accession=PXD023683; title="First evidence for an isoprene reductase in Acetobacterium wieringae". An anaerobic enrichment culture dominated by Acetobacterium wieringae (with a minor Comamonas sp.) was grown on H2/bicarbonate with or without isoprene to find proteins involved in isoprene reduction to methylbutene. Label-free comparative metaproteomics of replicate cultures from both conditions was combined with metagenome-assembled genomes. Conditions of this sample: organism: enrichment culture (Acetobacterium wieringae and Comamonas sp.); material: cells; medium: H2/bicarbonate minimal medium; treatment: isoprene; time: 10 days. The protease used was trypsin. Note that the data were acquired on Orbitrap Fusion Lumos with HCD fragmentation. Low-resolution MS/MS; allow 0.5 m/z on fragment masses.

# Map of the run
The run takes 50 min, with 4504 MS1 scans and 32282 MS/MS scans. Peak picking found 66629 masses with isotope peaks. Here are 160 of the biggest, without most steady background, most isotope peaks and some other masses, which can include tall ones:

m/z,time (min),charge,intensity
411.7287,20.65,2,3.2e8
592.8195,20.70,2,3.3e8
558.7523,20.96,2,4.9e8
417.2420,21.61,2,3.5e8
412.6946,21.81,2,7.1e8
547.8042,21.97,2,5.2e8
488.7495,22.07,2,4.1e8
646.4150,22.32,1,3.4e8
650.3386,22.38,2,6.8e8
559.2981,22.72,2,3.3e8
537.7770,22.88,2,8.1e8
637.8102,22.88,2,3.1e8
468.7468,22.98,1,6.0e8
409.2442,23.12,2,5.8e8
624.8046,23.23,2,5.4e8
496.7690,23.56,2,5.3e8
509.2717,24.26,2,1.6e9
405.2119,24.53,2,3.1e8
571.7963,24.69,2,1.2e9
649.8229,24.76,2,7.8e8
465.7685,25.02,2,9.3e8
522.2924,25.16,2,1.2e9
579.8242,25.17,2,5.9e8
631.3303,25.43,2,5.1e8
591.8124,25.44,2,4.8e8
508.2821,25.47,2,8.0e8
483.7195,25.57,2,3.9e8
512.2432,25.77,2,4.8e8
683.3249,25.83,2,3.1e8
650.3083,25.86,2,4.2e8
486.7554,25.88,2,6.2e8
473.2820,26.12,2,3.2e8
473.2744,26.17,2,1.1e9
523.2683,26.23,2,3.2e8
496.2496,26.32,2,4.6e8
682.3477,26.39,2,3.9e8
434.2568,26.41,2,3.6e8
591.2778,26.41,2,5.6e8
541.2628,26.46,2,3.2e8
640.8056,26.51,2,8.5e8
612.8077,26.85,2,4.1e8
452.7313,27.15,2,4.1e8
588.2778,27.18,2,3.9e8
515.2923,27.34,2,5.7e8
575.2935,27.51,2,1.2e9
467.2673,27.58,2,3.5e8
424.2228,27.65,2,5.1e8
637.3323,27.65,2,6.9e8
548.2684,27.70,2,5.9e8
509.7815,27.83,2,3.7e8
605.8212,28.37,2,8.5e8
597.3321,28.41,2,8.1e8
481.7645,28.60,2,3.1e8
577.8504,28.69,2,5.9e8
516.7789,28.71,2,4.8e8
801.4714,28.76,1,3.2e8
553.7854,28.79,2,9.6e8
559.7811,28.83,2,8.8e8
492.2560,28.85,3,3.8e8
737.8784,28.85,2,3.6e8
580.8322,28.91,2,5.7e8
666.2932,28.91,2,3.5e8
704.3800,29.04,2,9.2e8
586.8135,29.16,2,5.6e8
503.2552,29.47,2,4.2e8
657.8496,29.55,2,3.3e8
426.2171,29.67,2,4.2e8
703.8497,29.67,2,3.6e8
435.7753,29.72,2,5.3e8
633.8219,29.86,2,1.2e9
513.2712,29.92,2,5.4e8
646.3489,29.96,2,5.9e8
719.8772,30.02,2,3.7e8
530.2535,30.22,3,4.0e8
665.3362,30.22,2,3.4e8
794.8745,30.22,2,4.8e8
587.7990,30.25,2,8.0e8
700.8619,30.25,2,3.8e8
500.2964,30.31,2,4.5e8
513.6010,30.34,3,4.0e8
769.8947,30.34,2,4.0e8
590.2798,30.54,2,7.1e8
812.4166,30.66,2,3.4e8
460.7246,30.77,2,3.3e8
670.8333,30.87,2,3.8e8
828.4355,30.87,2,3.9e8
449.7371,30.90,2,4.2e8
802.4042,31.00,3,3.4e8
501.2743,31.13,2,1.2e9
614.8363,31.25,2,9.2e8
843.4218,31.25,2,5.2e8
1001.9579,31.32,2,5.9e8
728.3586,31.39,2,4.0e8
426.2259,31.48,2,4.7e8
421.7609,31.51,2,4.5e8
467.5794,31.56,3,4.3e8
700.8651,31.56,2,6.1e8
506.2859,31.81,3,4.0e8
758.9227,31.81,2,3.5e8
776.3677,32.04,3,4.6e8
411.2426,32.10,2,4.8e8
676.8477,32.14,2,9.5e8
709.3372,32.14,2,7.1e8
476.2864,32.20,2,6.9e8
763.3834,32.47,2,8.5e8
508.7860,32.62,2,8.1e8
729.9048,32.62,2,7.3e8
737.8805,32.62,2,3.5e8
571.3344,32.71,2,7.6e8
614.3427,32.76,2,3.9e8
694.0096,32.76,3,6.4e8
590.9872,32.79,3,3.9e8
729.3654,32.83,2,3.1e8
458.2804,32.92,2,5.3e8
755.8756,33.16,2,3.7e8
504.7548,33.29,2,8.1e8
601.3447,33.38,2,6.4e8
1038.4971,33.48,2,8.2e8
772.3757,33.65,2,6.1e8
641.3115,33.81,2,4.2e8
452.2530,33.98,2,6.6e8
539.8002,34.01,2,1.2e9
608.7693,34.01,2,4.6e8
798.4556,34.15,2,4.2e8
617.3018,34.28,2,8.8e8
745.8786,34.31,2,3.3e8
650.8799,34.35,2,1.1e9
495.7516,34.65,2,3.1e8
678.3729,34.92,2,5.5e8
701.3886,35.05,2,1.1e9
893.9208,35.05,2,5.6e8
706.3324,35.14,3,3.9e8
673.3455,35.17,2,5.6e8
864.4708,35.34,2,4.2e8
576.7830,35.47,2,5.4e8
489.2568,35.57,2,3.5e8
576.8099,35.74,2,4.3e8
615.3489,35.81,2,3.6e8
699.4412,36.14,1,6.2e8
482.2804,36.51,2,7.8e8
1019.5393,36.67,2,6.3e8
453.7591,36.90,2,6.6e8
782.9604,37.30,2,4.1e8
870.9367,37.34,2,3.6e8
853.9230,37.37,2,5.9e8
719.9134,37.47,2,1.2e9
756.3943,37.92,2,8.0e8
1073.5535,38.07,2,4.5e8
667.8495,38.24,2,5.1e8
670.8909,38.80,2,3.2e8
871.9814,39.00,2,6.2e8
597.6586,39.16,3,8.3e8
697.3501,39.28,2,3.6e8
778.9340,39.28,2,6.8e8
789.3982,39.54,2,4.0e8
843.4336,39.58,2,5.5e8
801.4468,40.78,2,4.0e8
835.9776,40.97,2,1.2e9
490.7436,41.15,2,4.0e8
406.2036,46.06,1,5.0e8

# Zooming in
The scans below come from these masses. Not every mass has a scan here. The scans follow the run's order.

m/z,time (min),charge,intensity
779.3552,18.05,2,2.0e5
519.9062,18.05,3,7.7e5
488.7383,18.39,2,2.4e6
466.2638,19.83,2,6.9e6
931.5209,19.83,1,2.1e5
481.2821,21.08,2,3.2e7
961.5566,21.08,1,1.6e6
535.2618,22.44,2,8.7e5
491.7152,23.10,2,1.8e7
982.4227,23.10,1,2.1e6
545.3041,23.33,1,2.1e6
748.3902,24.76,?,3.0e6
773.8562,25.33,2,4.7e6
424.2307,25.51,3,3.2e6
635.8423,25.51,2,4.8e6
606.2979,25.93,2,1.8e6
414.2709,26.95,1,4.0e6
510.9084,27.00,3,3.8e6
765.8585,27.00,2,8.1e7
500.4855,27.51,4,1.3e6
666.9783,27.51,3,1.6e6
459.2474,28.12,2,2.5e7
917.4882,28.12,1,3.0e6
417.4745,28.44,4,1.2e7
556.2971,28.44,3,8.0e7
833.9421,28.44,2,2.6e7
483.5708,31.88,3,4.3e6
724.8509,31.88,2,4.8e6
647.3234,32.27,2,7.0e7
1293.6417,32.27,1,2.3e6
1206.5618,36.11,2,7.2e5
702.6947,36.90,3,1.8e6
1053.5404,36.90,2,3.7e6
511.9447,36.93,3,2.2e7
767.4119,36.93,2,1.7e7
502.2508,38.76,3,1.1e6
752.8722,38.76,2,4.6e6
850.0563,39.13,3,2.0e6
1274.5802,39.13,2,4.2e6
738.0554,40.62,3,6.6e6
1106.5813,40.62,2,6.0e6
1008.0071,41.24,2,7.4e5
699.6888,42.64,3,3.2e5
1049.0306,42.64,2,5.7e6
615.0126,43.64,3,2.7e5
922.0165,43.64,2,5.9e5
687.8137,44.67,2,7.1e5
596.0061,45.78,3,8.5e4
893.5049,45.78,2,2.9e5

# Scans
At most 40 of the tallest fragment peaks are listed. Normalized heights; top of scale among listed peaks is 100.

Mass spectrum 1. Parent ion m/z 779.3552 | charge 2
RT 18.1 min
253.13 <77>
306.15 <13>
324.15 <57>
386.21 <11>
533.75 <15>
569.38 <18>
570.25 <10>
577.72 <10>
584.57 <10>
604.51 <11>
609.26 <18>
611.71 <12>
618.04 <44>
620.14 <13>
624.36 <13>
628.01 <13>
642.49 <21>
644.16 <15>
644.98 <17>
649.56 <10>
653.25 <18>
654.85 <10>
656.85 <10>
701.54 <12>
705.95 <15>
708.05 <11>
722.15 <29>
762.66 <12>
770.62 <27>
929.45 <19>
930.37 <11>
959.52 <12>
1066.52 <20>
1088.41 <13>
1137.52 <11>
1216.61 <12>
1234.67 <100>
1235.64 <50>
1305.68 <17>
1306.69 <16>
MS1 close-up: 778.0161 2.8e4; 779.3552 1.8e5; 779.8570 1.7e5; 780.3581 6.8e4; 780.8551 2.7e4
Candidate: DHAPAHTADTHQEK [99%]
Identified fragments: b2+ (253.13), b3-H2O+ (306.15), b3+ (324.15), y3-H2O+ (386.21), y9++ (533.75), y10++ (569.38), y11++ (618.04), y5-H2O+ (624.36), y5+ (642.49), y12++ (653.25), y13++ (722.15), precursor-H2O++ (770.62), y8+ (929.45), y8+ iso1 (930.37), y9+ (1066.52), y10+ (1137.52), y11-H2O+ (1216.61), y11+ (1234.67), y11+ iso1 (1235.64), y12+ (1305.68), y12+ iso1 (1306.69)

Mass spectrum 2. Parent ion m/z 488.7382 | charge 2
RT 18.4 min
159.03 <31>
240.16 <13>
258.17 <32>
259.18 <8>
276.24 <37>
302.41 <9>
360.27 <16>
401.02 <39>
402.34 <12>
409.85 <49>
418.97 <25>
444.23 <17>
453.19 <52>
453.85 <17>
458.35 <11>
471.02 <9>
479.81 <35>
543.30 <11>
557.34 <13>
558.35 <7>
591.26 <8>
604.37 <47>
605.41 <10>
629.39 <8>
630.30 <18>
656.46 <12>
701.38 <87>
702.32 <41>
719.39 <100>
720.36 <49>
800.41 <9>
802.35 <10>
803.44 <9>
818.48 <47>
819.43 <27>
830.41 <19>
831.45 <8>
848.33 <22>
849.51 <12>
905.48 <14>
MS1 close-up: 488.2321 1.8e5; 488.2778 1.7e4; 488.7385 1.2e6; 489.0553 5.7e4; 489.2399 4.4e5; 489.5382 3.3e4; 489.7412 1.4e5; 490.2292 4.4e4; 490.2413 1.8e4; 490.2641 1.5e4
Candidate: ASVDGRDEK [99%]
Identified fragments: b2+ (159.03), b3-H2O+ (240.16), b3+ (258.17), y2+ (276.24), y6++ (360.27), y7++ (409.85), y8-H2O++ (444.23), y8++ (453.19), precursor-H2O++ (479.81), y5+ (604.37), y5+ iso1 (605.41), b7+ (701.38), b7+ iso1 (702.32), y6+ (719.39), y6+ iso1 (720.36), y7-H2O+ (800.41), y7+ (818.48), y7+ iso1 (819.43), b8+ (830.41), b8+ iso1 (831.45), y8+ (905.48)

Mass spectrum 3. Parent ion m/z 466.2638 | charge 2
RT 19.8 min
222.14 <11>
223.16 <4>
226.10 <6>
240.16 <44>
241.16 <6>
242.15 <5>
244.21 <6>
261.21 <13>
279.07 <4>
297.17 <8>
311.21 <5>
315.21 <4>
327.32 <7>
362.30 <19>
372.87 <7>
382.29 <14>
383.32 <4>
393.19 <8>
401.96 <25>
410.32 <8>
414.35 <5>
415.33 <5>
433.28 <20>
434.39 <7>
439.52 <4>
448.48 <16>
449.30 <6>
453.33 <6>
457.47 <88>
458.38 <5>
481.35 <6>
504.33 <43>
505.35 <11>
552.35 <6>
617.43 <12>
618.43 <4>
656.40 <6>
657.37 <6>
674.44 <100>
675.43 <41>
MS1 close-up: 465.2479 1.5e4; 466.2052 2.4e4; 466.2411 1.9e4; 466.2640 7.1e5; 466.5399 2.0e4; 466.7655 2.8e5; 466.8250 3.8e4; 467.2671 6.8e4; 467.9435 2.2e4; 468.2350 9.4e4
Candidate: EKGLAATNK [99%]
Identified fragments: b2-H2O+ (240.16), y2+ (261.21), b3-H2O+ (297.17), b3+ (315.21), y3+ (362.30), y8++ (401.96), b4-H2O+ (410.32), y4-H2O+ (415.33), y4+ (433.28), y4+ iso1 (434.39), precursor-H2O++ (457.47), b5-H2O+ (481.35), y5+ (504.33), y5+ iso1 (505.35), b6-H2O+ (552.35), y6+ (617.43), y6+ iso1 (618.43), y7-H2O+ (656.40), y7-NH3+ (657.37), y7+ (674.44), y7+ iso1 (675.43)

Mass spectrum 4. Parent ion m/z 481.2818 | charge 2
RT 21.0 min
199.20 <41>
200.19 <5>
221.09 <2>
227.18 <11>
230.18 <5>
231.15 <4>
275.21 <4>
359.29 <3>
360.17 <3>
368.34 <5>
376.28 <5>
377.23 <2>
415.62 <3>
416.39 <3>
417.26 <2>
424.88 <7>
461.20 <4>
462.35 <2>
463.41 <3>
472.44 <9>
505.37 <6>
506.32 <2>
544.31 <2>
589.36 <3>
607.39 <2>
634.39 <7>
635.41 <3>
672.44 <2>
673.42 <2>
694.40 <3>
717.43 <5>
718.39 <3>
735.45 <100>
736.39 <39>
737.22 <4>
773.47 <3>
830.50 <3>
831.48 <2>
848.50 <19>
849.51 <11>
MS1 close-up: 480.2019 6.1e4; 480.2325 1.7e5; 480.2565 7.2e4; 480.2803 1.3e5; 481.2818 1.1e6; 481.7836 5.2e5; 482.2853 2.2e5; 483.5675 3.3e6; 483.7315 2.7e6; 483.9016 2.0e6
Candidate: IITEETKK [99%]
Identified fragments: a2+ (199.20), b2+ (227.18), y2+ (275.21), y6++ (368.34), y3+ (376.28), y7++ (424.88), precursor-H2O++ (472.44), y4+ (505.37), y4+ iso1 (506.32), y5+ (634.39), y5+ iso1 (635.41), y6-H2O+ (717.43), y6+ (735.45), y6+ iso1 (736.39), y7-H2O+ (830.50), y7+ (848.50), y7+ iso1 (849.51)

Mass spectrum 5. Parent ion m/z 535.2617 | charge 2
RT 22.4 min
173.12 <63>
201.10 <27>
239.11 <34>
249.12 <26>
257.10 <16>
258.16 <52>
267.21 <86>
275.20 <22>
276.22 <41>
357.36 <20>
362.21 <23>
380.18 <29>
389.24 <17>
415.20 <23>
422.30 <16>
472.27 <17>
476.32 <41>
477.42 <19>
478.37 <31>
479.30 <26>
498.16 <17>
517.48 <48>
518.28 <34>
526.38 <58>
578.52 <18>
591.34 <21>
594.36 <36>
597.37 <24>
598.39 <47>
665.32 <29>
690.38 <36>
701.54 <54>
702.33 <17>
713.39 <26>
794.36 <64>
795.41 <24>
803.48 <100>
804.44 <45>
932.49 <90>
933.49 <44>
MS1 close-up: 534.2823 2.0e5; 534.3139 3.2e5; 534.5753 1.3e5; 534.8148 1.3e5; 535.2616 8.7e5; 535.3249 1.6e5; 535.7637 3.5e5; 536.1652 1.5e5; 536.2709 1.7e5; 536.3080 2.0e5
Candidate: HEIVDAEEK [99%]
Identified fragments: a2+ (239.11), b2-H2O+ (249.12), b2+ (267.21), y2+ (276.22), b3-H2O+ (362.21), b3+ (380.18), y4+ (476.32), precursor-H2O++ (526.38), y5+ (591.34), b5+ (594.36), b6+ (665.32), y6+ (690.38), b7+ (794.36), b7+ iso1 (795.41), y7+ (803.48), y7+ iso1 (804.44), y8+ (932.49), y8+ iso1 (933.49)

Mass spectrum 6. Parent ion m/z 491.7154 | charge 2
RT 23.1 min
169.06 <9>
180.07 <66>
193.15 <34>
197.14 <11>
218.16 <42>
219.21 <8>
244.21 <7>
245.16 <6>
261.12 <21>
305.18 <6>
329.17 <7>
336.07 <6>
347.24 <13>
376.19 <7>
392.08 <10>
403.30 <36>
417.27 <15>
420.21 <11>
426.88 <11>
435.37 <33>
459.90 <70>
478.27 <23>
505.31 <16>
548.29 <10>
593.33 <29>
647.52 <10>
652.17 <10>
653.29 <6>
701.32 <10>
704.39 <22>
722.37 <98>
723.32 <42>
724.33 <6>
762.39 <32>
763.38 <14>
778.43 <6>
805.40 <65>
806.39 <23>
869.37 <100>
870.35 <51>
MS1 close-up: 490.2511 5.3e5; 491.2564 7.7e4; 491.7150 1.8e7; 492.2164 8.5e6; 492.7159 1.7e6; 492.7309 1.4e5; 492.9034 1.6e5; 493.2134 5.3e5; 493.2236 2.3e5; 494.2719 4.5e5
Candidate: IM[+15.9949]EDMEAK [99%]
Identified fragments: y2+ (218.16), b2-NH3+ (244.21), b2+ (261.12), y3-H2O+ (329.17), y3+ (347.24), y7++ (435.37), y4+ (478.27), b4+ (505.31), y5+ (593.33), y6-H2O+ (704.39), y6+ (722.37), y6+ iso1 (723.32), y7+ (869.37), y7+ iso1 (870.35)

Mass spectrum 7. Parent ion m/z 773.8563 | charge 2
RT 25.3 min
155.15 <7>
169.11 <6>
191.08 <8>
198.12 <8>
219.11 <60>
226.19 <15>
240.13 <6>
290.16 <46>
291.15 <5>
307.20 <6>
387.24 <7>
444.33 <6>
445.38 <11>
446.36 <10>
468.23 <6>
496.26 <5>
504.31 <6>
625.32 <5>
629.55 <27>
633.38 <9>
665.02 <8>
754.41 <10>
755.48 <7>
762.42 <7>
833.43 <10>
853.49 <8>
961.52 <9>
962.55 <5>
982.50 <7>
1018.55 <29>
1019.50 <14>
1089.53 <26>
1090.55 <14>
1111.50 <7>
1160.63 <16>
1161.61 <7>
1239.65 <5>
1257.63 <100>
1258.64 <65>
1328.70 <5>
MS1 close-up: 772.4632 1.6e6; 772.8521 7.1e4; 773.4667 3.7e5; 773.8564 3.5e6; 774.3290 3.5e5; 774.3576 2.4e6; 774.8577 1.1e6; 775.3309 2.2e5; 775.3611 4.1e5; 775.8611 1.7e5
Candidate: M[+15.9949]AAPAAGGAVEEAEEK [90%]
Identified fragments: a2+ (191.08), b2+ (219.11), b3+ (290.16), b8-H2O+ (625.32), y13++ (629.55), y14++ (665.02), y7+ (833.43), y9+ (961.52), y9+ iso1 (962.55), y10+ (1018.55), y10+ iso1 (1019.50), y11+ (1089.53), y11+ iso1 (1090.55), y12+ (1160.63), y12+ iso1 (1161.61), y13-H2O+ (1239.65), y13+ (1257.63), y13+ iso1 (1258.64), y14+ (1328.70)

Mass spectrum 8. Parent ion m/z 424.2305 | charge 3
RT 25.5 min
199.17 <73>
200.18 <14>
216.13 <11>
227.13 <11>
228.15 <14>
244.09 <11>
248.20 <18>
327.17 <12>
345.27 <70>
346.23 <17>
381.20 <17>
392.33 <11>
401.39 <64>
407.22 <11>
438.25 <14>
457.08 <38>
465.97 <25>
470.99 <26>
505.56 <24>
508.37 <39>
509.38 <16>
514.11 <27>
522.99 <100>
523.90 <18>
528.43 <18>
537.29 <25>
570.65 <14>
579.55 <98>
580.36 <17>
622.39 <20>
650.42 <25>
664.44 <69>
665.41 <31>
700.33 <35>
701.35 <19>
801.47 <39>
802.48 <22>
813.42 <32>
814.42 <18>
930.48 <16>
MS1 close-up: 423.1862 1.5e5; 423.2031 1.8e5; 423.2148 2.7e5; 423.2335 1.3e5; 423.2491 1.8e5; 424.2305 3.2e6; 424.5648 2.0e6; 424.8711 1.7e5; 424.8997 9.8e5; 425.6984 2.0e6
Candidate: IINEHGVYPTK [99%]
Identified fragments: a2+ (199.17), b2+ (227.13), y2+ (248.20), y3-H2O+ (327.17), y3+ (345.27), y7-H2O++ (392.33), y7++ (401.39), y8++ (465.97), y4+ (508.37), y4+ iso1 (509.38), y9++ (522.99), y10++ (579.55), y6+ or b6+ (664.44), y7+ (801.47), y7+ iso1 (802.48), y8+ (930.48)

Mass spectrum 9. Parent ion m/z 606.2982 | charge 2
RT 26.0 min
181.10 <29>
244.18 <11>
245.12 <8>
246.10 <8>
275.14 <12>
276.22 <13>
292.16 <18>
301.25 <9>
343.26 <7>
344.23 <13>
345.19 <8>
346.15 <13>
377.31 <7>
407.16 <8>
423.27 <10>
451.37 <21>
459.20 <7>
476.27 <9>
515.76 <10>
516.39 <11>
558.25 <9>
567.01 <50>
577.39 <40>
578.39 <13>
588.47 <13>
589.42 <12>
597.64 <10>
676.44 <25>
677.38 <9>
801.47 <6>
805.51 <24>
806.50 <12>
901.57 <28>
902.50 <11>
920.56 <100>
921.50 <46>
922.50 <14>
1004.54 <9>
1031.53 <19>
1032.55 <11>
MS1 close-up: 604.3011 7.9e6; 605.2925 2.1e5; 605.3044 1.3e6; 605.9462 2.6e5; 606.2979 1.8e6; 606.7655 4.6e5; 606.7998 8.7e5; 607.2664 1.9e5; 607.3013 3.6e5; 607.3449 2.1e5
Candidate: YQDEVTVTTR [99%]
Identified fragments: b2-NH3+ (275.14), y2+ (276.22), b2+ (292.16), y3+ (377.31), b3+ (407.16), y4-NH3+ (459.20), y4+ (476.27), y5+ (577.39), y5+ iso1 (578.39), precursor-H2O++ (597.64), y6+ (676.44), y6+ iso1 (677.38), y7+ (805.51), y7+ iso1 (806.50), y8+ (920.56), y8+ iso1 (921.50), y9-NH3+ (1031.53), y9-NH3+ iso1 (1032.55)

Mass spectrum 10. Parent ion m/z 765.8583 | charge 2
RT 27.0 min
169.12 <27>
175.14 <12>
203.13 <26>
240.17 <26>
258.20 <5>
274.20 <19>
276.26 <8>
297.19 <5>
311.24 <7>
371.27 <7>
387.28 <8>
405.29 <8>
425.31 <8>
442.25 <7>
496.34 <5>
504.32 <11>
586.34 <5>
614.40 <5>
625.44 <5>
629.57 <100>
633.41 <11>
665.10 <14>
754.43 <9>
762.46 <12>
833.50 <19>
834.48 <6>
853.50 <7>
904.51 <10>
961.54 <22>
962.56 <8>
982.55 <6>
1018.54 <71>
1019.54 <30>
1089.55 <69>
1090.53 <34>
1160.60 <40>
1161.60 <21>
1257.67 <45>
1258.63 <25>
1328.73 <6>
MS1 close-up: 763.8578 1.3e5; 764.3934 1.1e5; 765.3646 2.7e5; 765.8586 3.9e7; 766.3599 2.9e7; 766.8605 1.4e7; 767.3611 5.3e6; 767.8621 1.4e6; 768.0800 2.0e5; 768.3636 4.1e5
Compared with scan 7, this peptide measures about 16.00 Da lighter. The peaks in common include that scan's y9+, y10+, y11+, y12+, y13+, y13++, y14+ and y14++. Shifted by that mass: that scan's b2+ to 203.13, b3+ to 274.20.
Candidate: MAAPAAGGAVEEAEEK [99%]
Identified fragments: a2+ (175.14), b2+ (203.13), y2-H2O+ (258.20), b3+ (274.20), y2+ (276.26), b4+ (371.27), y3-H2O+ (387.28), y3+ (405.29), b5-NH3+ (425.31), b5+ (442.25), b6-NH3+ (496.34), y13++ (629.57), y14++ (665.10), y7+ (833.50), y7+ iso1 (834.48), y8+ (904.51), y9+ (961.54), y9+ iso1 (962.56), y10+ (1018.54), y10+ iso1 (1019.54), y11+ (1089.55), y11+ iso1 (1090.53), y12+ (1160.60), y12+ iso1 (1161.60), y13+ (1257.67), y13+ iso1 (1258.63), y14+ (1328.73)

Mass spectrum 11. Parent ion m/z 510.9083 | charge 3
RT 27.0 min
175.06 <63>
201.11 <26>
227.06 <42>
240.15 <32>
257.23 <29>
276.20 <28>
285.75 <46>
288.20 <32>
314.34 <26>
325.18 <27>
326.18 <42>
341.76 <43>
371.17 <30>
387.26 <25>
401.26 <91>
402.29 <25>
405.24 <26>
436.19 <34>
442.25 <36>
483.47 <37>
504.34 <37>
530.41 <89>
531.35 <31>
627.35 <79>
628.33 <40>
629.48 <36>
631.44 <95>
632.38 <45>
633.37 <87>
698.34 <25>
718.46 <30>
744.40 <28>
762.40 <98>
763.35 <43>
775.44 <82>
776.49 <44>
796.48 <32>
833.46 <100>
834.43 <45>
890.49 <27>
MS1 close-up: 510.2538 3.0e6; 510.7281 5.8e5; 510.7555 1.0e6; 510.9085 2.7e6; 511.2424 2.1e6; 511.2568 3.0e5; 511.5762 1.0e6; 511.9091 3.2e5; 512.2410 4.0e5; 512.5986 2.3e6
The same neutral mass as scan 10, in a different charge state and at about the same time. Recurring here: that scan's b4+, b5+, y2+, y3+ and y7+.
Candidate: MAAPAAGGAVEEAEEK [90%]
Identified fragments: a2+ (175.06), b6++ or b3-NH3+ (257.23), y2+ (276.20), b8++ (314.34), b4+ (371.17), y3-H2O+ (387.26), y3+ (405.24), b5+ (442.25), b8+ (627.35), b9+ (698.34), y7+ (833.46), y7+ iso1 (834.43)

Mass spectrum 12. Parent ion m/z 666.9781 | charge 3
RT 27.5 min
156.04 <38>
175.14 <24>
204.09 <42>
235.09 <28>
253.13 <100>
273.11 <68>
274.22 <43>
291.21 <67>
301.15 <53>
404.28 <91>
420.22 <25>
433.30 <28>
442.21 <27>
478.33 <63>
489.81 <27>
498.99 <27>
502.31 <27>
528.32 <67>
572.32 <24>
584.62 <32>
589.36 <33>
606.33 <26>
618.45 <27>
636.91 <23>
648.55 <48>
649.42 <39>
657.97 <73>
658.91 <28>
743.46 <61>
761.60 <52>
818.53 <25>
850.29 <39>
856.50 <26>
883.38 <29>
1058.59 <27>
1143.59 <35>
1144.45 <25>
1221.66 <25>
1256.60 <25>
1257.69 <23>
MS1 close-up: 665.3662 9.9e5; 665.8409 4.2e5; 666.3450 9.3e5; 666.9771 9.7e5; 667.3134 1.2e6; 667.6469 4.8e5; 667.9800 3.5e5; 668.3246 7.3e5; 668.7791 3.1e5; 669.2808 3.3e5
Candidate: HYHDDQSLFIHQPQPH [99%]
Identified fragments: y1+ (156.04), y2-H2O+ (235.09), y2+ (253.13), a2+ (273.11), b2+ (301.15), b3-H2O+ (420.22), b7++ (442.21), y4+ (478.33), b8-H2O++ (489.81), b8++ (498.99), y8++ (502.31), b9++ (572.32), y5-NH3+ (589.36), y5+ (606.33), y6+ (743.46), b12++ (761.60), y14++ (850.29), y7+ (856.50), b7+ (883.38), b9+ (1143.59), b9+ iso1 (1144.45), b10+ (1256.60), b10+ iso1 (1257.69)

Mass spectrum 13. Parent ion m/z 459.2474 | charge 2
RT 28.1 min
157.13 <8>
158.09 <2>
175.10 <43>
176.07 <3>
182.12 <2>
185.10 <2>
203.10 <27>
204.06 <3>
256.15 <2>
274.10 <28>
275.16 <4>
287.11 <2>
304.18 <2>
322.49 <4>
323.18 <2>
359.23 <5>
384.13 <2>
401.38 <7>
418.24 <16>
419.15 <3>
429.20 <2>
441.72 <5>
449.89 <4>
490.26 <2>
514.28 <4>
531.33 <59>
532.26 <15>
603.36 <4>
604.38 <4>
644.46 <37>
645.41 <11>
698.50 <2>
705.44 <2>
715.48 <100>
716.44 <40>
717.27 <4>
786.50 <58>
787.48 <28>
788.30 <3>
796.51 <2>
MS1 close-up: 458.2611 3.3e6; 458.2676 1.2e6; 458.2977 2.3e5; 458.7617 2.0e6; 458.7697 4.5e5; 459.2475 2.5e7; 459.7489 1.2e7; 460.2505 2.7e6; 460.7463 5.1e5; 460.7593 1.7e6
Candidate: MAAIINER [99%]
Identified fragments: y1-H2O+ (157.13), a2+ or y1+ (175.10), b2-H2O+ (185.10), b2+ (203.10), b3-H2O+ (256.15), b3+ (274.10), y2+ (304.18), a4+ (359.23), y3+ (418.24), y3+ iso1 (419.15), y4-NH3+ (514.28), y4+ (531.33), y4+ iso1 (532.26), y5+ (644.46), y5+ iso1 (645.41), y6-NH3+ (698.50), y6+ (715.48), y6+ iso1 (716.44), y7+ (786.50), y7+ iso1 (787.48)

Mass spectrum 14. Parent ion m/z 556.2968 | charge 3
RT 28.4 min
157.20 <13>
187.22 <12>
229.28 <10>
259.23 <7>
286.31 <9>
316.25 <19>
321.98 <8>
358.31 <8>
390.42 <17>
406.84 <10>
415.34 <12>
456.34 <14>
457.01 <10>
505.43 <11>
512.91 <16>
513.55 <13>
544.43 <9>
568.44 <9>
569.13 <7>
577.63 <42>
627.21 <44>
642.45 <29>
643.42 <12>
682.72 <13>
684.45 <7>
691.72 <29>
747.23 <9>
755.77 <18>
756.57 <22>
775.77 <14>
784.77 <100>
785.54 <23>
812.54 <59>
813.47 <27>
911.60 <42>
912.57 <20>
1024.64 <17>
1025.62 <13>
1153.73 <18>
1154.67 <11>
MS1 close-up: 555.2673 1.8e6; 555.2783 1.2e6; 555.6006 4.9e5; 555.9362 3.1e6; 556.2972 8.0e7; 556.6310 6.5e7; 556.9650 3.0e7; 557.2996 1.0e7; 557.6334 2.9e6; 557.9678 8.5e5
Candidate: VGEEVEIVGIHDSRK [99%]
Identified fragments: b2+ (157.20), b3+ or y2-NH3+ (286.31), y5++ (321.98), y3+ (390.42), y7++ (406.84), b4+ (415.34), y8++ (456.34), b9++ (457.01), y4+ (505.43), y9++ (512.91), b10++ (513.55), y10-H2O++ (568.44), y10-NH3++ (569.13), y10++ (577.63), y11++ (627.21), y5+ (642.45), y12-H2O++ or b13++ (682.72), y12++ (691.72), y13-H2O++ (747.23), y14++ (784.77), y7+ (812.54), y7+ iso1 (813.47), y8+ (911.60), y9+ (1024.64), y10+ (1153.73), y10+ iso1 (1154.67)

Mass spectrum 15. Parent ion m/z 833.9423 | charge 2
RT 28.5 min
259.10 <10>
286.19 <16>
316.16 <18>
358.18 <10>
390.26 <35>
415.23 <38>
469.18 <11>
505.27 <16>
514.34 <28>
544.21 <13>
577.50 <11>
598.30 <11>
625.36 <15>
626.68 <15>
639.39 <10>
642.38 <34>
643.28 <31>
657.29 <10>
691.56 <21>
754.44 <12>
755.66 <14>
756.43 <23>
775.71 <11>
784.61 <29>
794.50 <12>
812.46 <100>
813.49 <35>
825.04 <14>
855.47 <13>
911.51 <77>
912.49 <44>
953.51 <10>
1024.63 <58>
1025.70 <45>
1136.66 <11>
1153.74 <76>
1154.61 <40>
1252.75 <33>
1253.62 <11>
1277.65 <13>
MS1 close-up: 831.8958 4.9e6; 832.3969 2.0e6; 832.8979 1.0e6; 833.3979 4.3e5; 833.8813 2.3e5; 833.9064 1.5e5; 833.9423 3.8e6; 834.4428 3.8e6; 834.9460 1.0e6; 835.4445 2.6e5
Same neutral mass as scan 14, in a different charge state and at about the same time. Shared peaks include scan 14's y5+, y7+, y8+, y9+, y10+, y10++, y12++ and y14++.
Candidate: VGEEVEIVGIHDSRK [99%]
Identified fragments: b3+ (286.19), y3+ (390.26), b4+ (415.23), y4+ (505.27), b5+ (514.34), y10++ (577.50), b6-H2O+ or y5-NH3+ (625.36), b12++ (639.39), y5+ (642.38), y12++ (691.56), y6+ or y13++ (755.66), b7+ (756.43), y14++ (784.61), y7-H2O+ (794.50), y7+ (812.46), y7+ iso1 (813.49), precursor-H2O++ (825.04), b8+ (855.47), y8+ (911.51), y9+ (1024.63), y9+ iso1 (1025.70), y10-NH3+ (1136.66), y10+ (1153.74), y10+ iso1 (1154.61), y11+ (1252.75), y11+ iso1 (1253.62), b12+ (1277.65)

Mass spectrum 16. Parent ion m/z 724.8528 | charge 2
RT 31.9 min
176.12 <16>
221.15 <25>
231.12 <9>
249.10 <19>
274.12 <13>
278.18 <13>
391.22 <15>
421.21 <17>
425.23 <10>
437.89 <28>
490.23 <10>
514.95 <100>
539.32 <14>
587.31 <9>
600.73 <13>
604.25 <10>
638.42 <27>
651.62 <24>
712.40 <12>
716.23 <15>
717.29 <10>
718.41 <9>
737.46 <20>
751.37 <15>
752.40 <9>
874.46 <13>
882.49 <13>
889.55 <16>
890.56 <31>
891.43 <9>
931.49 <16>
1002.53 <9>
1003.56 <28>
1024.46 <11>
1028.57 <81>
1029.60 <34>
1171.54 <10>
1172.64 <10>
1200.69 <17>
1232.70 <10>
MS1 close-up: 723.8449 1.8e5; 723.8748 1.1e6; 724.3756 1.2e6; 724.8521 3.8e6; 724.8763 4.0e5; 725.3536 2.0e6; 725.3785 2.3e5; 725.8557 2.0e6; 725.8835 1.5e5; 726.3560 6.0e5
Candidate: FTGDPGHVVNFMK [99%]
Identified fragments: a2+ (221.15), b2-H2O+ (231.12), b2+ (249.10), y2+ or a3+ (278.18), b4+ (421.21), y3+ (425.23), y7++ (437.89), a5+ (490.23), y9++ (514.95), y4+ (539.32), y11++ (600.73), y5+ (638.42), b7+ (712.40), y6+ (737.46), y7+ (874.46), a9+ (882.49), y8+ (931.49), b10+ (1024.46), y9+ (1028.57), y9+ iso1 (1029.60), b11+ (1171.54), b11+ iso1 (1172.64), y11+ (1200.69)

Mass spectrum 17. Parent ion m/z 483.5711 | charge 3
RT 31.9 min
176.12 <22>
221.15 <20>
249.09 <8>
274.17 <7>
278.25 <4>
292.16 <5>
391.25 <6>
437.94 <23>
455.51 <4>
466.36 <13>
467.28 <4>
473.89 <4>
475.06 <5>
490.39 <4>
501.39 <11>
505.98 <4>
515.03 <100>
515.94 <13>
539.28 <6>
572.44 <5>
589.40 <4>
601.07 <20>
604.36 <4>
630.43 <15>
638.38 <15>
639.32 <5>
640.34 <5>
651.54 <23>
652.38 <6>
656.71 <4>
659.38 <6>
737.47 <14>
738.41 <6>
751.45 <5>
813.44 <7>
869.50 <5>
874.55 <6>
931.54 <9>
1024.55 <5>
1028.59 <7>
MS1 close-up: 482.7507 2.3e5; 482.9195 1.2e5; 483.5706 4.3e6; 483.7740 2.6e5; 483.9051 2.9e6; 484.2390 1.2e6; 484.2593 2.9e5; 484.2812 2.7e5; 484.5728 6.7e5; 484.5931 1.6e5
The same neutral mass as scan 16, at another charge and at about the same time. Recurring here: that scan's y5+, y6+, y7+, y7++, y8+, y9+, y9++ and y11++.
Candidate: FTGDPGHVVNFMK [99%]
Identified fragments: a2+ (221.15), b2+ (249.09), y7++ (437.94), y8++ (466.36), y9++ (515.03), y4+ (539.28), y10++ (572.44), y11++ (601.07), y5+ (638.38), y5+ iso1 (639.32), y12++ (651.54), y6+ (737.47), y6+ iso1 (738.41), y7+ (874.55), y8+ (931.54), b10+ (1024.55), y9+ (1028.59)

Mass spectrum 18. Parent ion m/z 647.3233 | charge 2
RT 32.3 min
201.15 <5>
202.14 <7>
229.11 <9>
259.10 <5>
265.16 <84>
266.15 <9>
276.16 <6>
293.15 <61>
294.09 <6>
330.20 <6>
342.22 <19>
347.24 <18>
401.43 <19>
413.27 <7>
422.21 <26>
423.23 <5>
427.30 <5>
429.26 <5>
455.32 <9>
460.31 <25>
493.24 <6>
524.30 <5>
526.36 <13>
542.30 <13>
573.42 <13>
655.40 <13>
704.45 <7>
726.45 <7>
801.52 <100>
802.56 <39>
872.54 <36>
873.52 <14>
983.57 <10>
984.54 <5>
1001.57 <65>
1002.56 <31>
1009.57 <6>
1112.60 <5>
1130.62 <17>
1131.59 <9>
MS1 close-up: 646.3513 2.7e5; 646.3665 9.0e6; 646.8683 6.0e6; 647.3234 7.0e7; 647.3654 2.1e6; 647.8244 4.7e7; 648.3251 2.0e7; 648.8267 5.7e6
Candidate: YEEAPMIIAEK [99%]
Identified fragments: y2-NH3+ (259.10), a2+ (265.16), y2+ (276.16), b2+ (293.15), y3-NH3+ (330.20), y3+ (347.24), y7++ (401.43), b3+ (422.21), b3+ iso1 (423.23), y4+ (460.31), b4+ (493.24), y5+ (573.42), y6+ (704.45), y7+ (801.52), y7+ iso1 (802.56), y8+ (872.54), y8+ iso1 (873.52), y9-H2O+ (983.57), y9+ (1001.57), y9+ iso1 (1002.56), y10-H2O+ (1112.60), y10+ (1130.62), y10+ iso1 (1131.59)

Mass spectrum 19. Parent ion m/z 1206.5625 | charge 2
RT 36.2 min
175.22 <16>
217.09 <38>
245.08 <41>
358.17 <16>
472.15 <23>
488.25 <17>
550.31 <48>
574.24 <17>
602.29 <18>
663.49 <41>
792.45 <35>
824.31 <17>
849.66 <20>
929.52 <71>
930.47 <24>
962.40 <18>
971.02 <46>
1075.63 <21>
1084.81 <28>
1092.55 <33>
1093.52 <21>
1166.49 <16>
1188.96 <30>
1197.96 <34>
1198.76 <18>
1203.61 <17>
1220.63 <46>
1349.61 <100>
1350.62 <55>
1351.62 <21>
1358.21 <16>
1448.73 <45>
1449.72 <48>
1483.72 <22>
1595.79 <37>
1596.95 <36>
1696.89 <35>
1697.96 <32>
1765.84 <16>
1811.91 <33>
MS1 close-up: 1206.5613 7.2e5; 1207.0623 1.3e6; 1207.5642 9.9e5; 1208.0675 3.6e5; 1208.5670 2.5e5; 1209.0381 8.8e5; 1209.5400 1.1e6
Candidate: MIIDQDTFVEQYHELSSSNR [99%]
Identified fragments: y1+ (175.22), a2+ (217.09), b2+ (245.08), b3+ (358.17), y5+ (550.31), y6+ (663.49), y7+ (792.45), y8+ (929.52), y8+ iso1 (930.47), y18-H2O++ or y9-NH3+ (1075.63), y18++ (1084.81), y9+ (1092.55), y9+ iso1 (1093.52), precursor-H2O++ (1197.96), y10-NH3+ (1203.61), y10+ (1220.63), y11+ (1349.61), y11+ iso1 (1350.62), y12+ (1448.73), y12+ iso1 (1449.72), b12+ (1483.72), y13+ (1595.79), y13+ iso1 (1596.95), y14+ (1696.89), y14+ iso1 (1697.96), y15+ (1811.91)

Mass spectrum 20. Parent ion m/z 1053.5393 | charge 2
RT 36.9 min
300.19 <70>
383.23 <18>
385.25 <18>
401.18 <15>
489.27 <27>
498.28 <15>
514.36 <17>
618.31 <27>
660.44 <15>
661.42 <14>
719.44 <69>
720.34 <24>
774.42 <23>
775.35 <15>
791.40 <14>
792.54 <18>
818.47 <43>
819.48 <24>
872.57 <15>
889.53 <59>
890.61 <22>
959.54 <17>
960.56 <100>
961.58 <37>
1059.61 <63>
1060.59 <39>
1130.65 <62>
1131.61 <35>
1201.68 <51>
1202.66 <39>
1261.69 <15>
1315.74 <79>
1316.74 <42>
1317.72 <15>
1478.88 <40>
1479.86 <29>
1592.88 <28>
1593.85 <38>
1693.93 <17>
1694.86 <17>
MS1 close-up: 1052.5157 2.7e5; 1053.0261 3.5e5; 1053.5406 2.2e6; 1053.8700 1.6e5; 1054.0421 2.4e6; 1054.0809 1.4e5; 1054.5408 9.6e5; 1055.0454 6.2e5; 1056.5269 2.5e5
Candidate: LADLTNYNAAVAAVTEDQVK [99%]
Identified fragments: b3+ (300.19), a4+ (385.25), y4+ (489.27), b5+ (514.36), y5+ (618.31), y6+ (719.44), y6+ iso1 (720.34), b7-NH3+ (774.42), b7-NH3+ iso1 (775.35), b7+ (791.40), y7+ (818.47), y7+ iso1 (819.48), y8-NH3+ (872.57), y8+ (889.53), y8+ iso1 (890.61), b9-NH3+ (959.54), y9+ (960.56), y9+ iso1 (961.58), y10+ (1059.61), y10+ iso1 (1060.59), y11+ (1130.65), y11+ iso1 (1131.61), y12+ (1201.68), y12+ iso1 (1202.66), y13+ (1315.74), y13+ iso1 (1316.74), y14+ (1478.88), y14+ iso1 (1479.86), y15+ (1592.88), y16+ (1693.93), y16+ iso1 (1694.86)

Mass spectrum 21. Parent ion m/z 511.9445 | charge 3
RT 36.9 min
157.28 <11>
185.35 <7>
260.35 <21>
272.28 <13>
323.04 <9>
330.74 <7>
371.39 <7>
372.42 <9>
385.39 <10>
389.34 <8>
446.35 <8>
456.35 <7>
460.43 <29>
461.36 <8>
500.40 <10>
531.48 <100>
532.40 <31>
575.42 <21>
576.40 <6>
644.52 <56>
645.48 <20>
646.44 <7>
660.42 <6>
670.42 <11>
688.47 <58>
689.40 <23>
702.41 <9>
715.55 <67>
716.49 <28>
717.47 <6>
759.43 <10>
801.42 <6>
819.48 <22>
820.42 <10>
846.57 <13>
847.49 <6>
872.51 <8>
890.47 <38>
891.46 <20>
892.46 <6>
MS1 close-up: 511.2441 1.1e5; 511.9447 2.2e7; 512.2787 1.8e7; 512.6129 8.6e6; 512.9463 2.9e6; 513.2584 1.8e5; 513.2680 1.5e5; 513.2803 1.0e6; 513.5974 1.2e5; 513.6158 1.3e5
Candidate: STKEELMAIAAELK [99%]
Identified fragments: y2+ (260.35), y6++ (323.04), y3-H2O+ (371.39), y3-NH3+ (372.42), y3+ (389.34), b4+ (446.35), y4+ (460.43), y4+ iso1 (461.36), y5+ (531.48), y5+ iso1 (532.40), b5+ (575.42), b5+ iso1 (576.40), y6+ (644.52), y6+ iso1 (645.48), a6+ (660.42), b6-H2O+ (670.42), b6+ (688.47), b6+ iso1 (689.40), y7+ (715.55), y7+ iso1 (716.49), b7-H2O+ (801.42), b7+ (819.48), b7+ iso1 (820.42), y8+ (846.57), y8+ iso1 (847.49), b8-H2O+ (872.51), b8+ (890.47), b8+ iso1 (891.46)

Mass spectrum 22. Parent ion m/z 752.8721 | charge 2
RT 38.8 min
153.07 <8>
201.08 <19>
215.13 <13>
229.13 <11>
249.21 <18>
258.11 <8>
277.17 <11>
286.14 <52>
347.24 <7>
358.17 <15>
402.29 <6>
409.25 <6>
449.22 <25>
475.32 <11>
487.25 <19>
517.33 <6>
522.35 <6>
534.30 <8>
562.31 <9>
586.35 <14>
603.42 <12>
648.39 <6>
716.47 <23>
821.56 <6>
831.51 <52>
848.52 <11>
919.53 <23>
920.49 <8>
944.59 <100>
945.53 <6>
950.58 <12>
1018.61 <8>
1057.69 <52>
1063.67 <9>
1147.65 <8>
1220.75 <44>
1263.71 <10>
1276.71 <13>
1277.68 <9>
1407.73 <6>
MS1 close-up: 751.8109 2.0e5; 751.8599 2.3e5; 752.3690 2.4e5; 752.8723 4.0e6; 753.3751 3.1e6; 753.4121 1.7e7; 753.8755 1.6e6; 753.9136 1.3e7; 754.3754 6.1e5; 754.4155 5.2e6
Candidate: PMEEVATVMDAIAK [99%]
Identified fragments: a2+ or y2-NH3+ (201.08), b2+ (229.13), b3+ (358.17), y4+ (402.29), b4+ (487.25), y5+ (517.33), b5+ (586.35), y6+ (648.39), y8-NH3+ (831.51), y8+ (848.52), y9+ (919.53), y9+ iso1 (920.49), y10+ (1018.61), y11+ (1147.65), y12+ (1276.71), y12+ iso1 (1277.68), y13+ (1407.73)

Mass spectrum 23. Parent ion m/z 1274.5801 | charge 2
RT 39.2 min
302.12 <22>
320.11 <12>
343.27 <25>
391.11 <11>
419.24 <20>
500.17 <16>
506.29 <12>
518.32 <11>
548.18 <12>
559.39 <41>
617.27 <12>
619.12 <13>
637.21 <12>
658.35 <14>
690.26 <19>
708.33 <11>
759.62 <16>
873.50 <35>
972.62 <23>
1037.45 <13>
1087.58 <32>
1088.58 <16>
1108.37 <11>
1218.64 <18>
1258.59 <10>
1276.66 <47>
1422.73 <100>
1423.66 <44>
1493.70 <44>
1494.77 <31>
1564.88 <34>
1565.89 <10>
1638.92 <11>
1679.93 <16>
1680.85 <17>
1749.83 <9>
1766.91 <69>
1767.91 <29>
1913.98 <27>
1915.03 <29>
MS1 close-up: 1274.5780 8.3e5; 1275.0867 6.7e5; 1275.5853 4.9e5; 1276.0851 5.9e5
Candidate: STMVSEFSDAAFGMDVNTVSEPVK [99%]
Identified fragments: b3-H2O+ (302.12), b3+ (320.11), y3+ (343.27), a4+ (391.11), b4+ (419.24), b5+ (506.29), y5+ (559.39), b6-H2O+ (617.27), y6+ (658.35), y7+ (759.62), y8+ (873.50), y9+ (972.62), b10-H2O+ (1037.45), y10+ (1087.58), y10+ iso1 (1088.58), b11-H2O+ (1108.37), y11+ (1218.64), y12-NH3+ (1258.59), y13+ (1422.73), y13+ iso1 (1423.66), y14+ (1493.70), y14+ iso1 (1494.77), y15+ (1564.88), y15+ iso1 (1565.89), y16+ (1679.93), y16+ iso1 (1680.85), y17-NH3+ (1749.83), y17+ (1766.91), y17+ iso1 (1767.91), y18+ (1913.98), y18+ iso1 (1915.03)

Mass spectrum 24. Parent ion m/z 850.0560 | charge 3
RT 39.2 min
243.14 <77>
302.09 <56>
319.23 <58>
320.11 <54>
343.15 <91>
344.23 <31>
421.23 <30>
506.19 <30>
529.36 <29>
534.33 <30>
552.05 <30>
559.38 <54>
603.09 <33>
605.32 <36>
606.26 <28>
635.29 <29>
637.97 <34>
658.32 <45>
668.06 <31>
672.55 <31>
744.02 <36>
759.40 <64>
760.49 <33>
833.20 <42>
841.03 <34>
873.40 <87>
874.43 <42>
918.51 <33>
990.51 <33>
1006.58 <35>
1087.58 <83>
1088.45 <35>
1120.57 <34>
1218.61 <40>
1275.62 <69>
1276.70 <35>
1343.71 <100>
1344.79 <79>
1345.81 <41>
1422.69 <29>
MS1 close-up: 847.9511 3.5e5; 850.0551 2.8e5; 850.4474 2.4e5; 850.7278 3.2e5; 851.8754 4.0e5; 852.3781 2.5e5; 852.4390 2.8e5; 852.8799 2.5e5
Same neutral mass as scan 23, in a different charge state and at about the same time. The peaks in common include scan 23's y3+, y5+, y6+, y7+, y8+, y10+, y11+ and y13+.
Candidate: STMVSEFSDAAFGMDVNTVSEPVK [99%]
Identified fragments: b3-H2O+ (302.09), y3+ (343.15), b5+ (506.19), y5+ (559.38), b6+ (635.29), y6+ (658.32), y7+ (759.40), y7+ iso1 (760.49), y8+ (873.40), y8+ iso1 (874.43), y10+ (1087.58), y10+ iso1 (1088.45), y11+ (1218.61), y12+ (1275.62), y12+ iso1 (1276.70), y13+ (1422.69)

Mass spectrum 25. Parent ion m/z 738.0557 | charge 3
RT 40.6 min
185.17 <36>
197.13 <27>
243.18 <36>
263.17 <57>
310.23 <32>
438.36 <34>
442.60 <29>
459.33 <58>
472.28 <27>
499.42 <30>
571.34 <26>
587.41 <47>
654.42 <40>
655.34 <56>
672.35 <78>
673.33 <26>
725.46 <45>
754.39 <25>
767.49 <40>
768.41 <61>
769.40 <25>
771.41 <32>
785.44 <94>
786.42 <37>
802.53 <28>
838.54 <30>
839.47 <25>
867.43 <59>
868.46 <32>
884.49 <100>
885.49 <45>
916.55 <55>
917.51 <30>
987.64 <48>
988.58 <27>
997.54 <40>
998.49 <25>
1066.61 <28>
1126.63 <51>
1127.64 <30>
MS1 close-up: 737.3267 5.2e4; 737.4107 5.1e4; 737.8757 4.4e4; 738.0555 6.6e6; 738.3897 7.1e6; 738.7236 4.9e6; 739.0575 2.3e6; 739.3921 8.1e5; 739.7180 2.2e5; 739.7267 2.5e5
Candidate: IAEDENLVLEVANSQKPVLM [99%]
Identified fragments: b2+ (185.17), y2+ (263.17), y4+ (459.33), b9++ (499.42), y5+ (587.41), b6-NH3+ (655.34), b6+ (672.35), b6+ iso1 (673.33), b7-NH3+ (768.41), b7-NH3+ iso1 (769.40), y14++ (771.41), b7+ (785.44), b7+ iso1 (786.42), y7+ (802.53), b8-NH3+ (867.43), b8-NH3+ iso1 (868.46), b8+ (884.49), b8+ iso1 (885.49), y8+ (916.55), y8+ iso1 (917.51), y9+ (987.64), y9+ iso1 (988.58), b9+ (997.54), b9+ iso1 (998.49), b10+ (1126.63), b10+ iso1 (1127.64)

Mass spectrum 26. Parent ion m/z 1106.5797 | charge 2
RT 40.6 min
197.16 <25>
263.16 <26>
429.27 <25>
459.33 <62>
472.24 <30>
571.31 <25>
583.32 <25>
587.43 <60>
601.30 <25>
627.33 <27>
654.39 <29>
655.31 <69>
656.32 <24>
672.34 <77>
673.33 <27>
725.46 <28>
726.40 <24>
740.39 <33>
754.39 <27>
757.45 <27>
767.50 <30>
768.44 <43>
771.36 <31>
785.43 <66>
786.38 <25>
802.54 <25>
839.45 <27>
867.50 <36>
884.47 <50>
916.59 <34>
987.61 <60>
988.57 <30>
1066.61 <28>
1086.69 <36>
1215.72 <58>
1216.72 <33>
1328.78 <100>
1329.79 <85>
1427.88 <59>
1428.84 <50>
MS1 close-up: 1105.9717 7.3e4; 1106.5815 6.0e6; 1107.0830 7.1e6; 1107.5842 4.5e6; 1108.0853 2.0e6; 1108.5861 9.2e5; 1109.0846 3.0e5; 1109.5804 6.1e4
The same neutral mass as scan 25, at another charge and at about the same time. Recurring here: scan 25's b8+, y2+, y4+, y5+, y7+, y8+, y9+ and y14++.
Candidate: IAEDENLVLEVANSQKPVLM [99%]
Identified fragments: y2+ (263.16), b4+ (429.27), y4+ (459.33), y5+ (587.43), b6-H2O+ (654.39), b6-NH3+ (655.31), b6-NH3+ iso1 (656.32), b6+ (672.34), b6+ iso1 (673.33), a7+ (757.45), b7-H2O+ (767.50), b7-NH3+ (768.44), y14++ (771.36), b7+ (785.43), b7+ iso1 (786.38), y7+ (802.54), b8-NH3+ (867.50), b8+ (884.47), y8+ (916.59), y9+ (987.61), y9+ iso1 (988.57), y10+ (1086.69), y11+ (1215.72), y11+ iso1 (1216.72), y12+ (1328.78), y12+ iso1 (1329.79), y13+ (1427.88), y13+ iso1 (1428.84)

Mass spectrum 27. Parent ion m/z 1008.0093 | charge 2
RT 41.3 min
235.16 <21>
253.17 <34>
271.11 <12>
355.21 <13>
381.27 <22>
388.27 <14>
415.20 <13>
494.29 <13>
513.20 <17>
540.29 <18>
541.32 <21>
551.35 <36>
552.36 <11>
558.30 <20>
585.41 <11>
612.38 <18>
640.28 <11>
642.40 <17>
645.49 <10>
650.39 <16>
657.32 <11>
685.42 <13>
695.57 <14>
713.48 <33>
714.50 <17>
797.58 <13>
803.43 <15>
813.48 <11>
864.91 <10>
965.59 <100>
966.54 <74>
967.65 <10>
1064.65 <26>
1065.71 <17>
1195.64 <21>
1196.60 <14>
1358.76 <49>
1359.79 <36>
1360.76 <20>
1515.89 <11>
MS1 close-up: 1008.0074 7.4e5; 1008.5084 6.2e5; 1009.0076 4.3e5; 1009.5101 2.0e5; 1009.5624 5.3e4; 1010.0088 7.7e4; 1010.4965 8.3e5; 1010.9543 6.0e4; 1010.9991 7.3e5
Candidate: VADTNGVYMVPAFVGLGAPH [99%]
Identified fragments: y2-H2O+ (235.16), y2+ (253.17), y4+ (381.27), y5+ (494.29), b6-H2O+ (540.29), b6-NH3+ (541.32), y6+ (551.35), y6+ iso1 (552.36), b6+ (558.30), b7-NH3+ (640.28), y7+ (650.39), b7+ (657.32), y8+ (797.58), b8-NH3+ (803.43), y10+ (965.59), y10+ iso1 (966.54), y11+ (1064.65), y11+ iso1 (1065.71), y12+ (1195.64), y12+ iso1 (1196.60), y13+ (1358.76), y13+ iso1 (1359.79)

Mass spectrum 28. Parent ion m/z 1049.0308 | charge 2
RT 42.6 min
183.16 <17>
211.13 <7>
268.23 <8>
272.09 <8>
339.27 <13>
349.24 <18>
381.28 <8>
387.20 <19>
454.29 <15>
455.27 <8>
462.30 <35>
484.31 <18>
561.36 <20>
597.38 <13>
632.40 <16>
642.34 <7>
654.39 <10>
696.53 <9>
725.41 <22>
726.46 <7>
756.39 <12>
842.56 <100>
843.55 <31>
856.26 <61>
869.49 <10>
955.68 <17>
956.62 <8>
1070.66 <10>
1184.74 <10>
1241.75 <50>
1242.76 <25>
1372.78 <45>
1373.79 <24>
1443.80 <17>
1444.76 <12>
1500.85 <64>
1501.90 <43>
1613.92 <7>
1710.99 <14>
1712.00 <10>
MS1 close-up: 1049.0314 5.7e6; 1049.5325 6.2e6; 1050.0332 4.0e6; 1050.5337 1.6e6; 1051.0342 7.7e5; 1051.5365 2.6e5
Candidate: DGVDPIGAMGNDIPLAVLSDK [99%]
Identified fragments: b3+ (272.09), y3+ (349.24), b4+ (387.20), y4+ (462.30), b5+ (484.31), y5+ (561.36), b6+ (597.38), y6+ (632.40), b7+ (654.39), b8+ (725.41), b8+ iso1 (726.46), y8+ (842.56), y8+ iso1 (843.55), y17++ (856.26), y9+ (955.68), y9+ iso1 (956.62), y10+ (1070.66), y11+ (1184.74), y12+ (1241.75), y12+ iso1 (1242.76), y13+ (1372.78), y13+ iso1 (1373.79), y14+ (1443.80), y14+ iso1 (1444.76), y15+ (1500.85), y15+ iso1 (1501.90), y16+ (1613.92), y17+ (1710.99), y17+ iso1 (1712.00)

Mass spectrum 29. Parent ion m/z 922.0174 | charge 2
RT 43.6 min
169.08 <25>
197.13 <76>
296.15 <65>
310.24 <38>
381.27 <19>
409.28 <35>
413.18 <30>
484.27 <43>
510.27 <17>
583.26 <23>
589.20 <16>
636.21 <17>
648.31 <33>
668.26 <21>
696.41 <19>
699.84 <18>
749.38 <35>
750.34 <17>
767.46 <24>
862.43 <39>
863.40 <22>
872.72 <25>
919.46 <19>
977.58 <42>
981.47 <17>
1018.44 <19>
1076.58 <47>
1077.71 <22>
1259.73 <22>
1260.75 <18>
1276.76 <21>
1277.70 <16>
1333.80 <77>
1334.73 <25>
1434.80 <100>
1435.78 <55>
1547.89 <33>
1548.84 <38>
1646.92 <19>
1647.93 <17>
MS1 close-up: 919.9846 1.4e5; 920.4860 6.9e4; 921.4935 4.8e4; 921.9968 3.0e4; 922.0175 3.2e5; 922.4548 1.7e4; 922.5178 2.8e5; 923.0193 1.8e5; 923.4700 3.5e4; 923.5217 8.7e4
Candidate: VPVITGSLVDLTC[+57.0215]VLEK [99%]
Identified fragments: a2+ (169.08), b2+ (197.13), b3+ (296.15), a4+ (381.27), b4+ (409.28), b5+ (510.27), y5+ (648.31), y6+ (749.38), y6+ iso1 (750.34), b8+ (767.46), y7+ (862.43), y7+ iso1 (863.40), y16++ (872.72), y8+ (977.58), b10+ (981.47), y9+ (1076.58), y9+ iso1 (1077.71), y11-NH3+ (1259.73), y11-NH3+ iso1 (1260.75), y11+ (1276.76), y11+ iso1 (1277.70), y12+ (1333.80), y12+ iso1 (1334.73), y13+ (1434.80), y13+ iso1 (1435.78), y14+ (1547.89), y14+ iso1 (1548.84), y15+ (1646.92), y15+ iso1 (1647.93)

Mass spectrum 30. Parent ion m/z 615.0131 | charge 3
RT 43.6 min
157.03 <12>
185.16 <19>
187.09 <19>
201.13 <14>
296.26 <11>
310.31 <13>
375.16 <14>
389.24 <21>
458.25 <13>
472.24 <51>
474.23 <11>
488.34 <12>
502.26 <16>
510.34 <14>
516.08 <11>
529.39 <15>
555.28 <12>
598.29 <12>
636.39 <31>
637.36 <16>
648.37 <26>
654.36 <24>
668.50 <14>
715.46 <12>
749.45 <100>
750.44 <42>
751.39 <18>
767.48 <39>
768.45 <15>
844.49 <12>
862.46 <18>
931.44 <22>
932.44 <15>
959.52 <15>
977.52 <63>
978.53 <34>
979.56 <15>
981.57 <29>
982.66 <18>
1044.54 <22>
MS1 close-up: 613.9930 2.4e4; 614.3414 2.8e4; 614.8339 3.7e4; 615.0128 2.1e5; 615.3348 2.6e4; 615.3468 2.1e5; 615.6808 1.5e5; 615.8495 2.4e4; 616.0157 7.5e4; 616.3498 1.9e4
The same neutral mass as scan 29, at another charge and at about the same time. Shared peaks include that scan's b3+, b5+, b8+, b10+, y5+, y6+, y7+ and y8+.
Candidate: VPVITGSLVDLTC[+57.0215]VLEK [99%]
Identified fragments: b3+ (296.26), y6++ or b8-H2O++ (375.16), y3+ (389.24), y4+ (488.34), b5+ (510.34), b12++ (598.29), b7-H2O+ (636.39), b7-H2O+ iso1 (637.36), y5+ (648.37), b7+ (654.36), y6+ (749.45), y6+ iso1 (750.44), b8+ (767.48), b8+ iso1 (768.45), y7-H2O+ (844.49), y7+ (862.46), y8-H2O+ (959.52), y8+ (977.52), y8+ iso1 (978.53), b10+ (981.57), b10+ iso1 (982.66)

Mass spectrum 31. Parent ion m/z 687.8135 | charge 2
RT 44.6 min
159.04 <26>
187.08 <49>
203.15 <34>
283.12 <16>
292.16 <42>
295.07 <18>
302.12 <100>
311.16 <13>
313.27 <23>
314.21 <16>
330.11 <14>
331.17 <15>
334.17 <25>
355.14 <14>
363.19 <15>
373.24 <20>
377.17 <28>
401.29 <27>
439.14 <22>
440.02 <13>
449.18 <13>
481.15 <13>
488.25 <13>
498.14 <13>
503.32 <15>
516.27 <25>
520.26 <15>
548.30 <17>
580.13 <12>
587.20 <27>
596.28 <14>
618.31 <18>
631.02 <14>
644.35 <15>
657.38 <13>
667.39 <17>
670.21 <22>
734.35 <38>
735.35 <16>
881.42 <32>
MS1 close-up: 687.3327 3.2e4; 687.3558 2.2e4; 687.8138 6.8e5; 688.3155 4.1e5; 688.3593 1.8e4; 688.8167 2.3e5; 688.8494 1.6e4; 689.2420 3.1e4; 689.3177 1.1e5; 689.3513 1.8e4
Candidate: DADVDAFFYQAL [99%]
Identified fragments: a2+ (159.04), b2+ (187.08), y2+ (203.15), b3+ (302.12), y3-H2O+ (313.27), y3+ (331.17), a4+ (373.24), b4+ (401.29), a5+ (488.25), b5-H2O+ (498.14), b5+ (516.27), b6+ (587.20), b7+ (734.35), b7+ iso1 (735.35), b8+ (881.42)

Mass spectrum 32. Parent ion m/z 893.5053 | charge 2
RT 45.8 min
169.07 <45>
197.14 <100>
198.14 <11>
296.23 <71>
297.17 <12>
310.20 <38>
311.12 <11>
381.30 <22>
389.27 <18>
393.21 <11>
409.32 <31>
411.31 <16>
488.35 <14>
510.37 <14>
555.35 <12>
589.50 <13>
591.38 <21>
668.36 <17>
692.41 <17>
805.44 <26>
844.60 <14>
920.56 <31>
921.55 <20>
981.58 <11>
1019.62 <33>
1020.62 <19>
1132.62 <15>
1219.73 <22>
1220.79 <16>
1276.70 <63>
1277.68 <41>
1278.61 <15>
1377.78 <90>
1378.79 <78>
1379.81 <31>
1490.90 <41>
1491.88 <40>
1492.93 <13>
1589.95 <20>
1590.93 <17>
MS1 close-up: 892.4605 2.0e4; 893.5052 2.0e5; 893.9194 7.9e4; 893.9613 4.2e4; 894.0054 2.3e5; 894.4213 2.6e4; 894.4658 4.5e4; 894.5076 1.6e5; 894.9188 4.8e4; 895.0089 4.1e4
Relative to scan 30, this peptide measures about 57.02 Da lighter. Shared peaks include scan 30's b3+, b5+, b10+, y3+ and y4+. Moved by the same mass: scan 30's y5+ to 591.38, y6+ to 692.41, y7+ to 805.44, y8+ to 920.56.
Candidate: VPVITGSLVDLTCVLEK [99%]
Identified fragments: a2+ (169.07), b2+ (197.14), b3+ (296.23), a4+ (381.30), y3+ (389.27), b4+ (409.32), y4+ (488.35), b5+ (510.37), y5+ (591.38), y6+ (692.41), y7+ (805.44), y8+ (920.56), y8+ iso1 (921.55), b10+ (981.58), y9+ (1019.62), y9+ iso1 (1020.62), y10+ (1132.62), y11+ (1219.73), y11+ iso1 (1220.79), y12+ (1276.70), y12+ iso1 (1277.68), y13+ (1377.78), y13+ iso1 (1378.79), y14+ (1490.90), y14+ iso1 (1491.88), y15+ (1589.95), y15+ iso1 (1590.93)

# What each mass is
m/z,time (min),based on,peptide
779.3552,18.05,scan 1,DHAPAHTADTHQEK
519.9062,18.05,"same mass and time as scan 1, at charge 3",DHAPAHTADTHQEK
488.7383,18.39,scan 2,ASVDGRDEK
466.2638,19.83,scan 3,EKGLAATNK
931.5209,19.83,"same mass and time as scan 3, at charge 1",EKGLAATNK
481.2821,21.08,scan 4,IITEETKK
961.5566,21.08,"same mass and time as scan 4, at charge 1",IITEETKK
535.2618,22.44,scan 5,HEIVDAEEK
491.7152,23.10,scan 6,IM[+15.9949]EDMEAK
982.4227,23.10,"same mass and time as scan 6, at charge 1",IM[+15.9949]EDMEAK
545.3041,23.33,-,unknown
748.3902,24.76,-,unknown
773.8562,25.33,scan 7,M[+15.9949]AAPAAGGAVEEAEEK
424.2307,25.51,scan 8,IINEHGVYPTK
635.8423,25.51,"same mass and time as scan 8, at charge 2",IINEHGVYPTK
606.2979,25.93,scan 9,YQDEVTVTTR
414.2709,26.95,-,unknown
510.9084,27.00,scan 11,MAAPAAGGAVEEAEEK
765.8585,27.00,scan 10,MAAPAAGGAVEEAEEK
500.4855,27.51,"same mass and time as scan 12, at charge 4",HYHDDQSLFIHQPQPH
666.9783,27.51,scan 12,HYHDDQSLFIHQPQPH
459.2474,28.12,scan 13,MAAIINER
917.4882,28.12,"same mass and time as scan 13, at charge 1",MAAIINER
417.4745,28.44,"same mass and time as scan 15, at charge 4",VGEEVEIVGIHDSRK
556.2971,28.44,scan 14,VGEEVEIVGIHDSRK
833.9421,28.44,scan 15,VGEEVEIVGIHDSRK
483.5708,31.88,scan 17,FTGDPGHVVNFMK
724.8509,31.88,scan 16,FTGDPGHVVNFMK
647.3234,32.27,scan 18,YEEAPMIIAEK
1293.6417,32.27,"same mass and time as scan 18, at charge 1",YEEAPMIIAEK
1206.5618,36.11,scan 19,MIIDQDTFVEQYHELSSSNR
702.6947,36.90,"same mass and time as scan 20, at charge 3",LADLTNYNAAVAAVTEDQVK
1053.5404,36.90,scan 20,LADLTNYNAAVAAVTEDQVK
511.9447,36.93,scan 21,STKEELMAIAAELK
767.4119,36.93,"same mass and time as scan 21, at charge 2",STKEELMAIAAELK
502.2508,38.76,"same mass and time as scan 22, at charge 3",PMEEVATVMDAIAK
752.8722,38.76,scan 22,PMEEVATVMDAIAK
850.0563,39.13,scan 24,STMVSEFSDAAFGMDVNTVSEPVK
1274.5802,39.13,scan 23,STMVSEFSDAAFGMDVNTVSEPVK
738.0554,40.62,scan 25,IAEDENLVLEVANSQKPVLM
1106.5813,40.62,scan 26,IAEDENLVLEVANSQKPVLM
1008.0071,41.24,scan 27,VADTNGVYMVPAFVGLGAPH
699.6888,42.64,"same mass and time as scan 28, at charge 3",DGVDPIGAMGNDIPLAVLSDK
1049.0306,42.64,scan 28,DGVDPIGAMGNDIPLAVLSDK
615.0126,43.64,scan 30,VPVITGSLVDLTC[+57.0215]VLEK
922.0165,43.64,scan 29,VPVITGSLVDLTC[+57.0215]VLEK
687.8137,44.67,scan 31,DADVDAFFYQAL
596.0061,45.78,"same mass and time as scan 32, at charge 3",VPVITGSLVDLTCVLEK
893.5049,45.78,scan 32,VPVITGSLVDLTCVLEK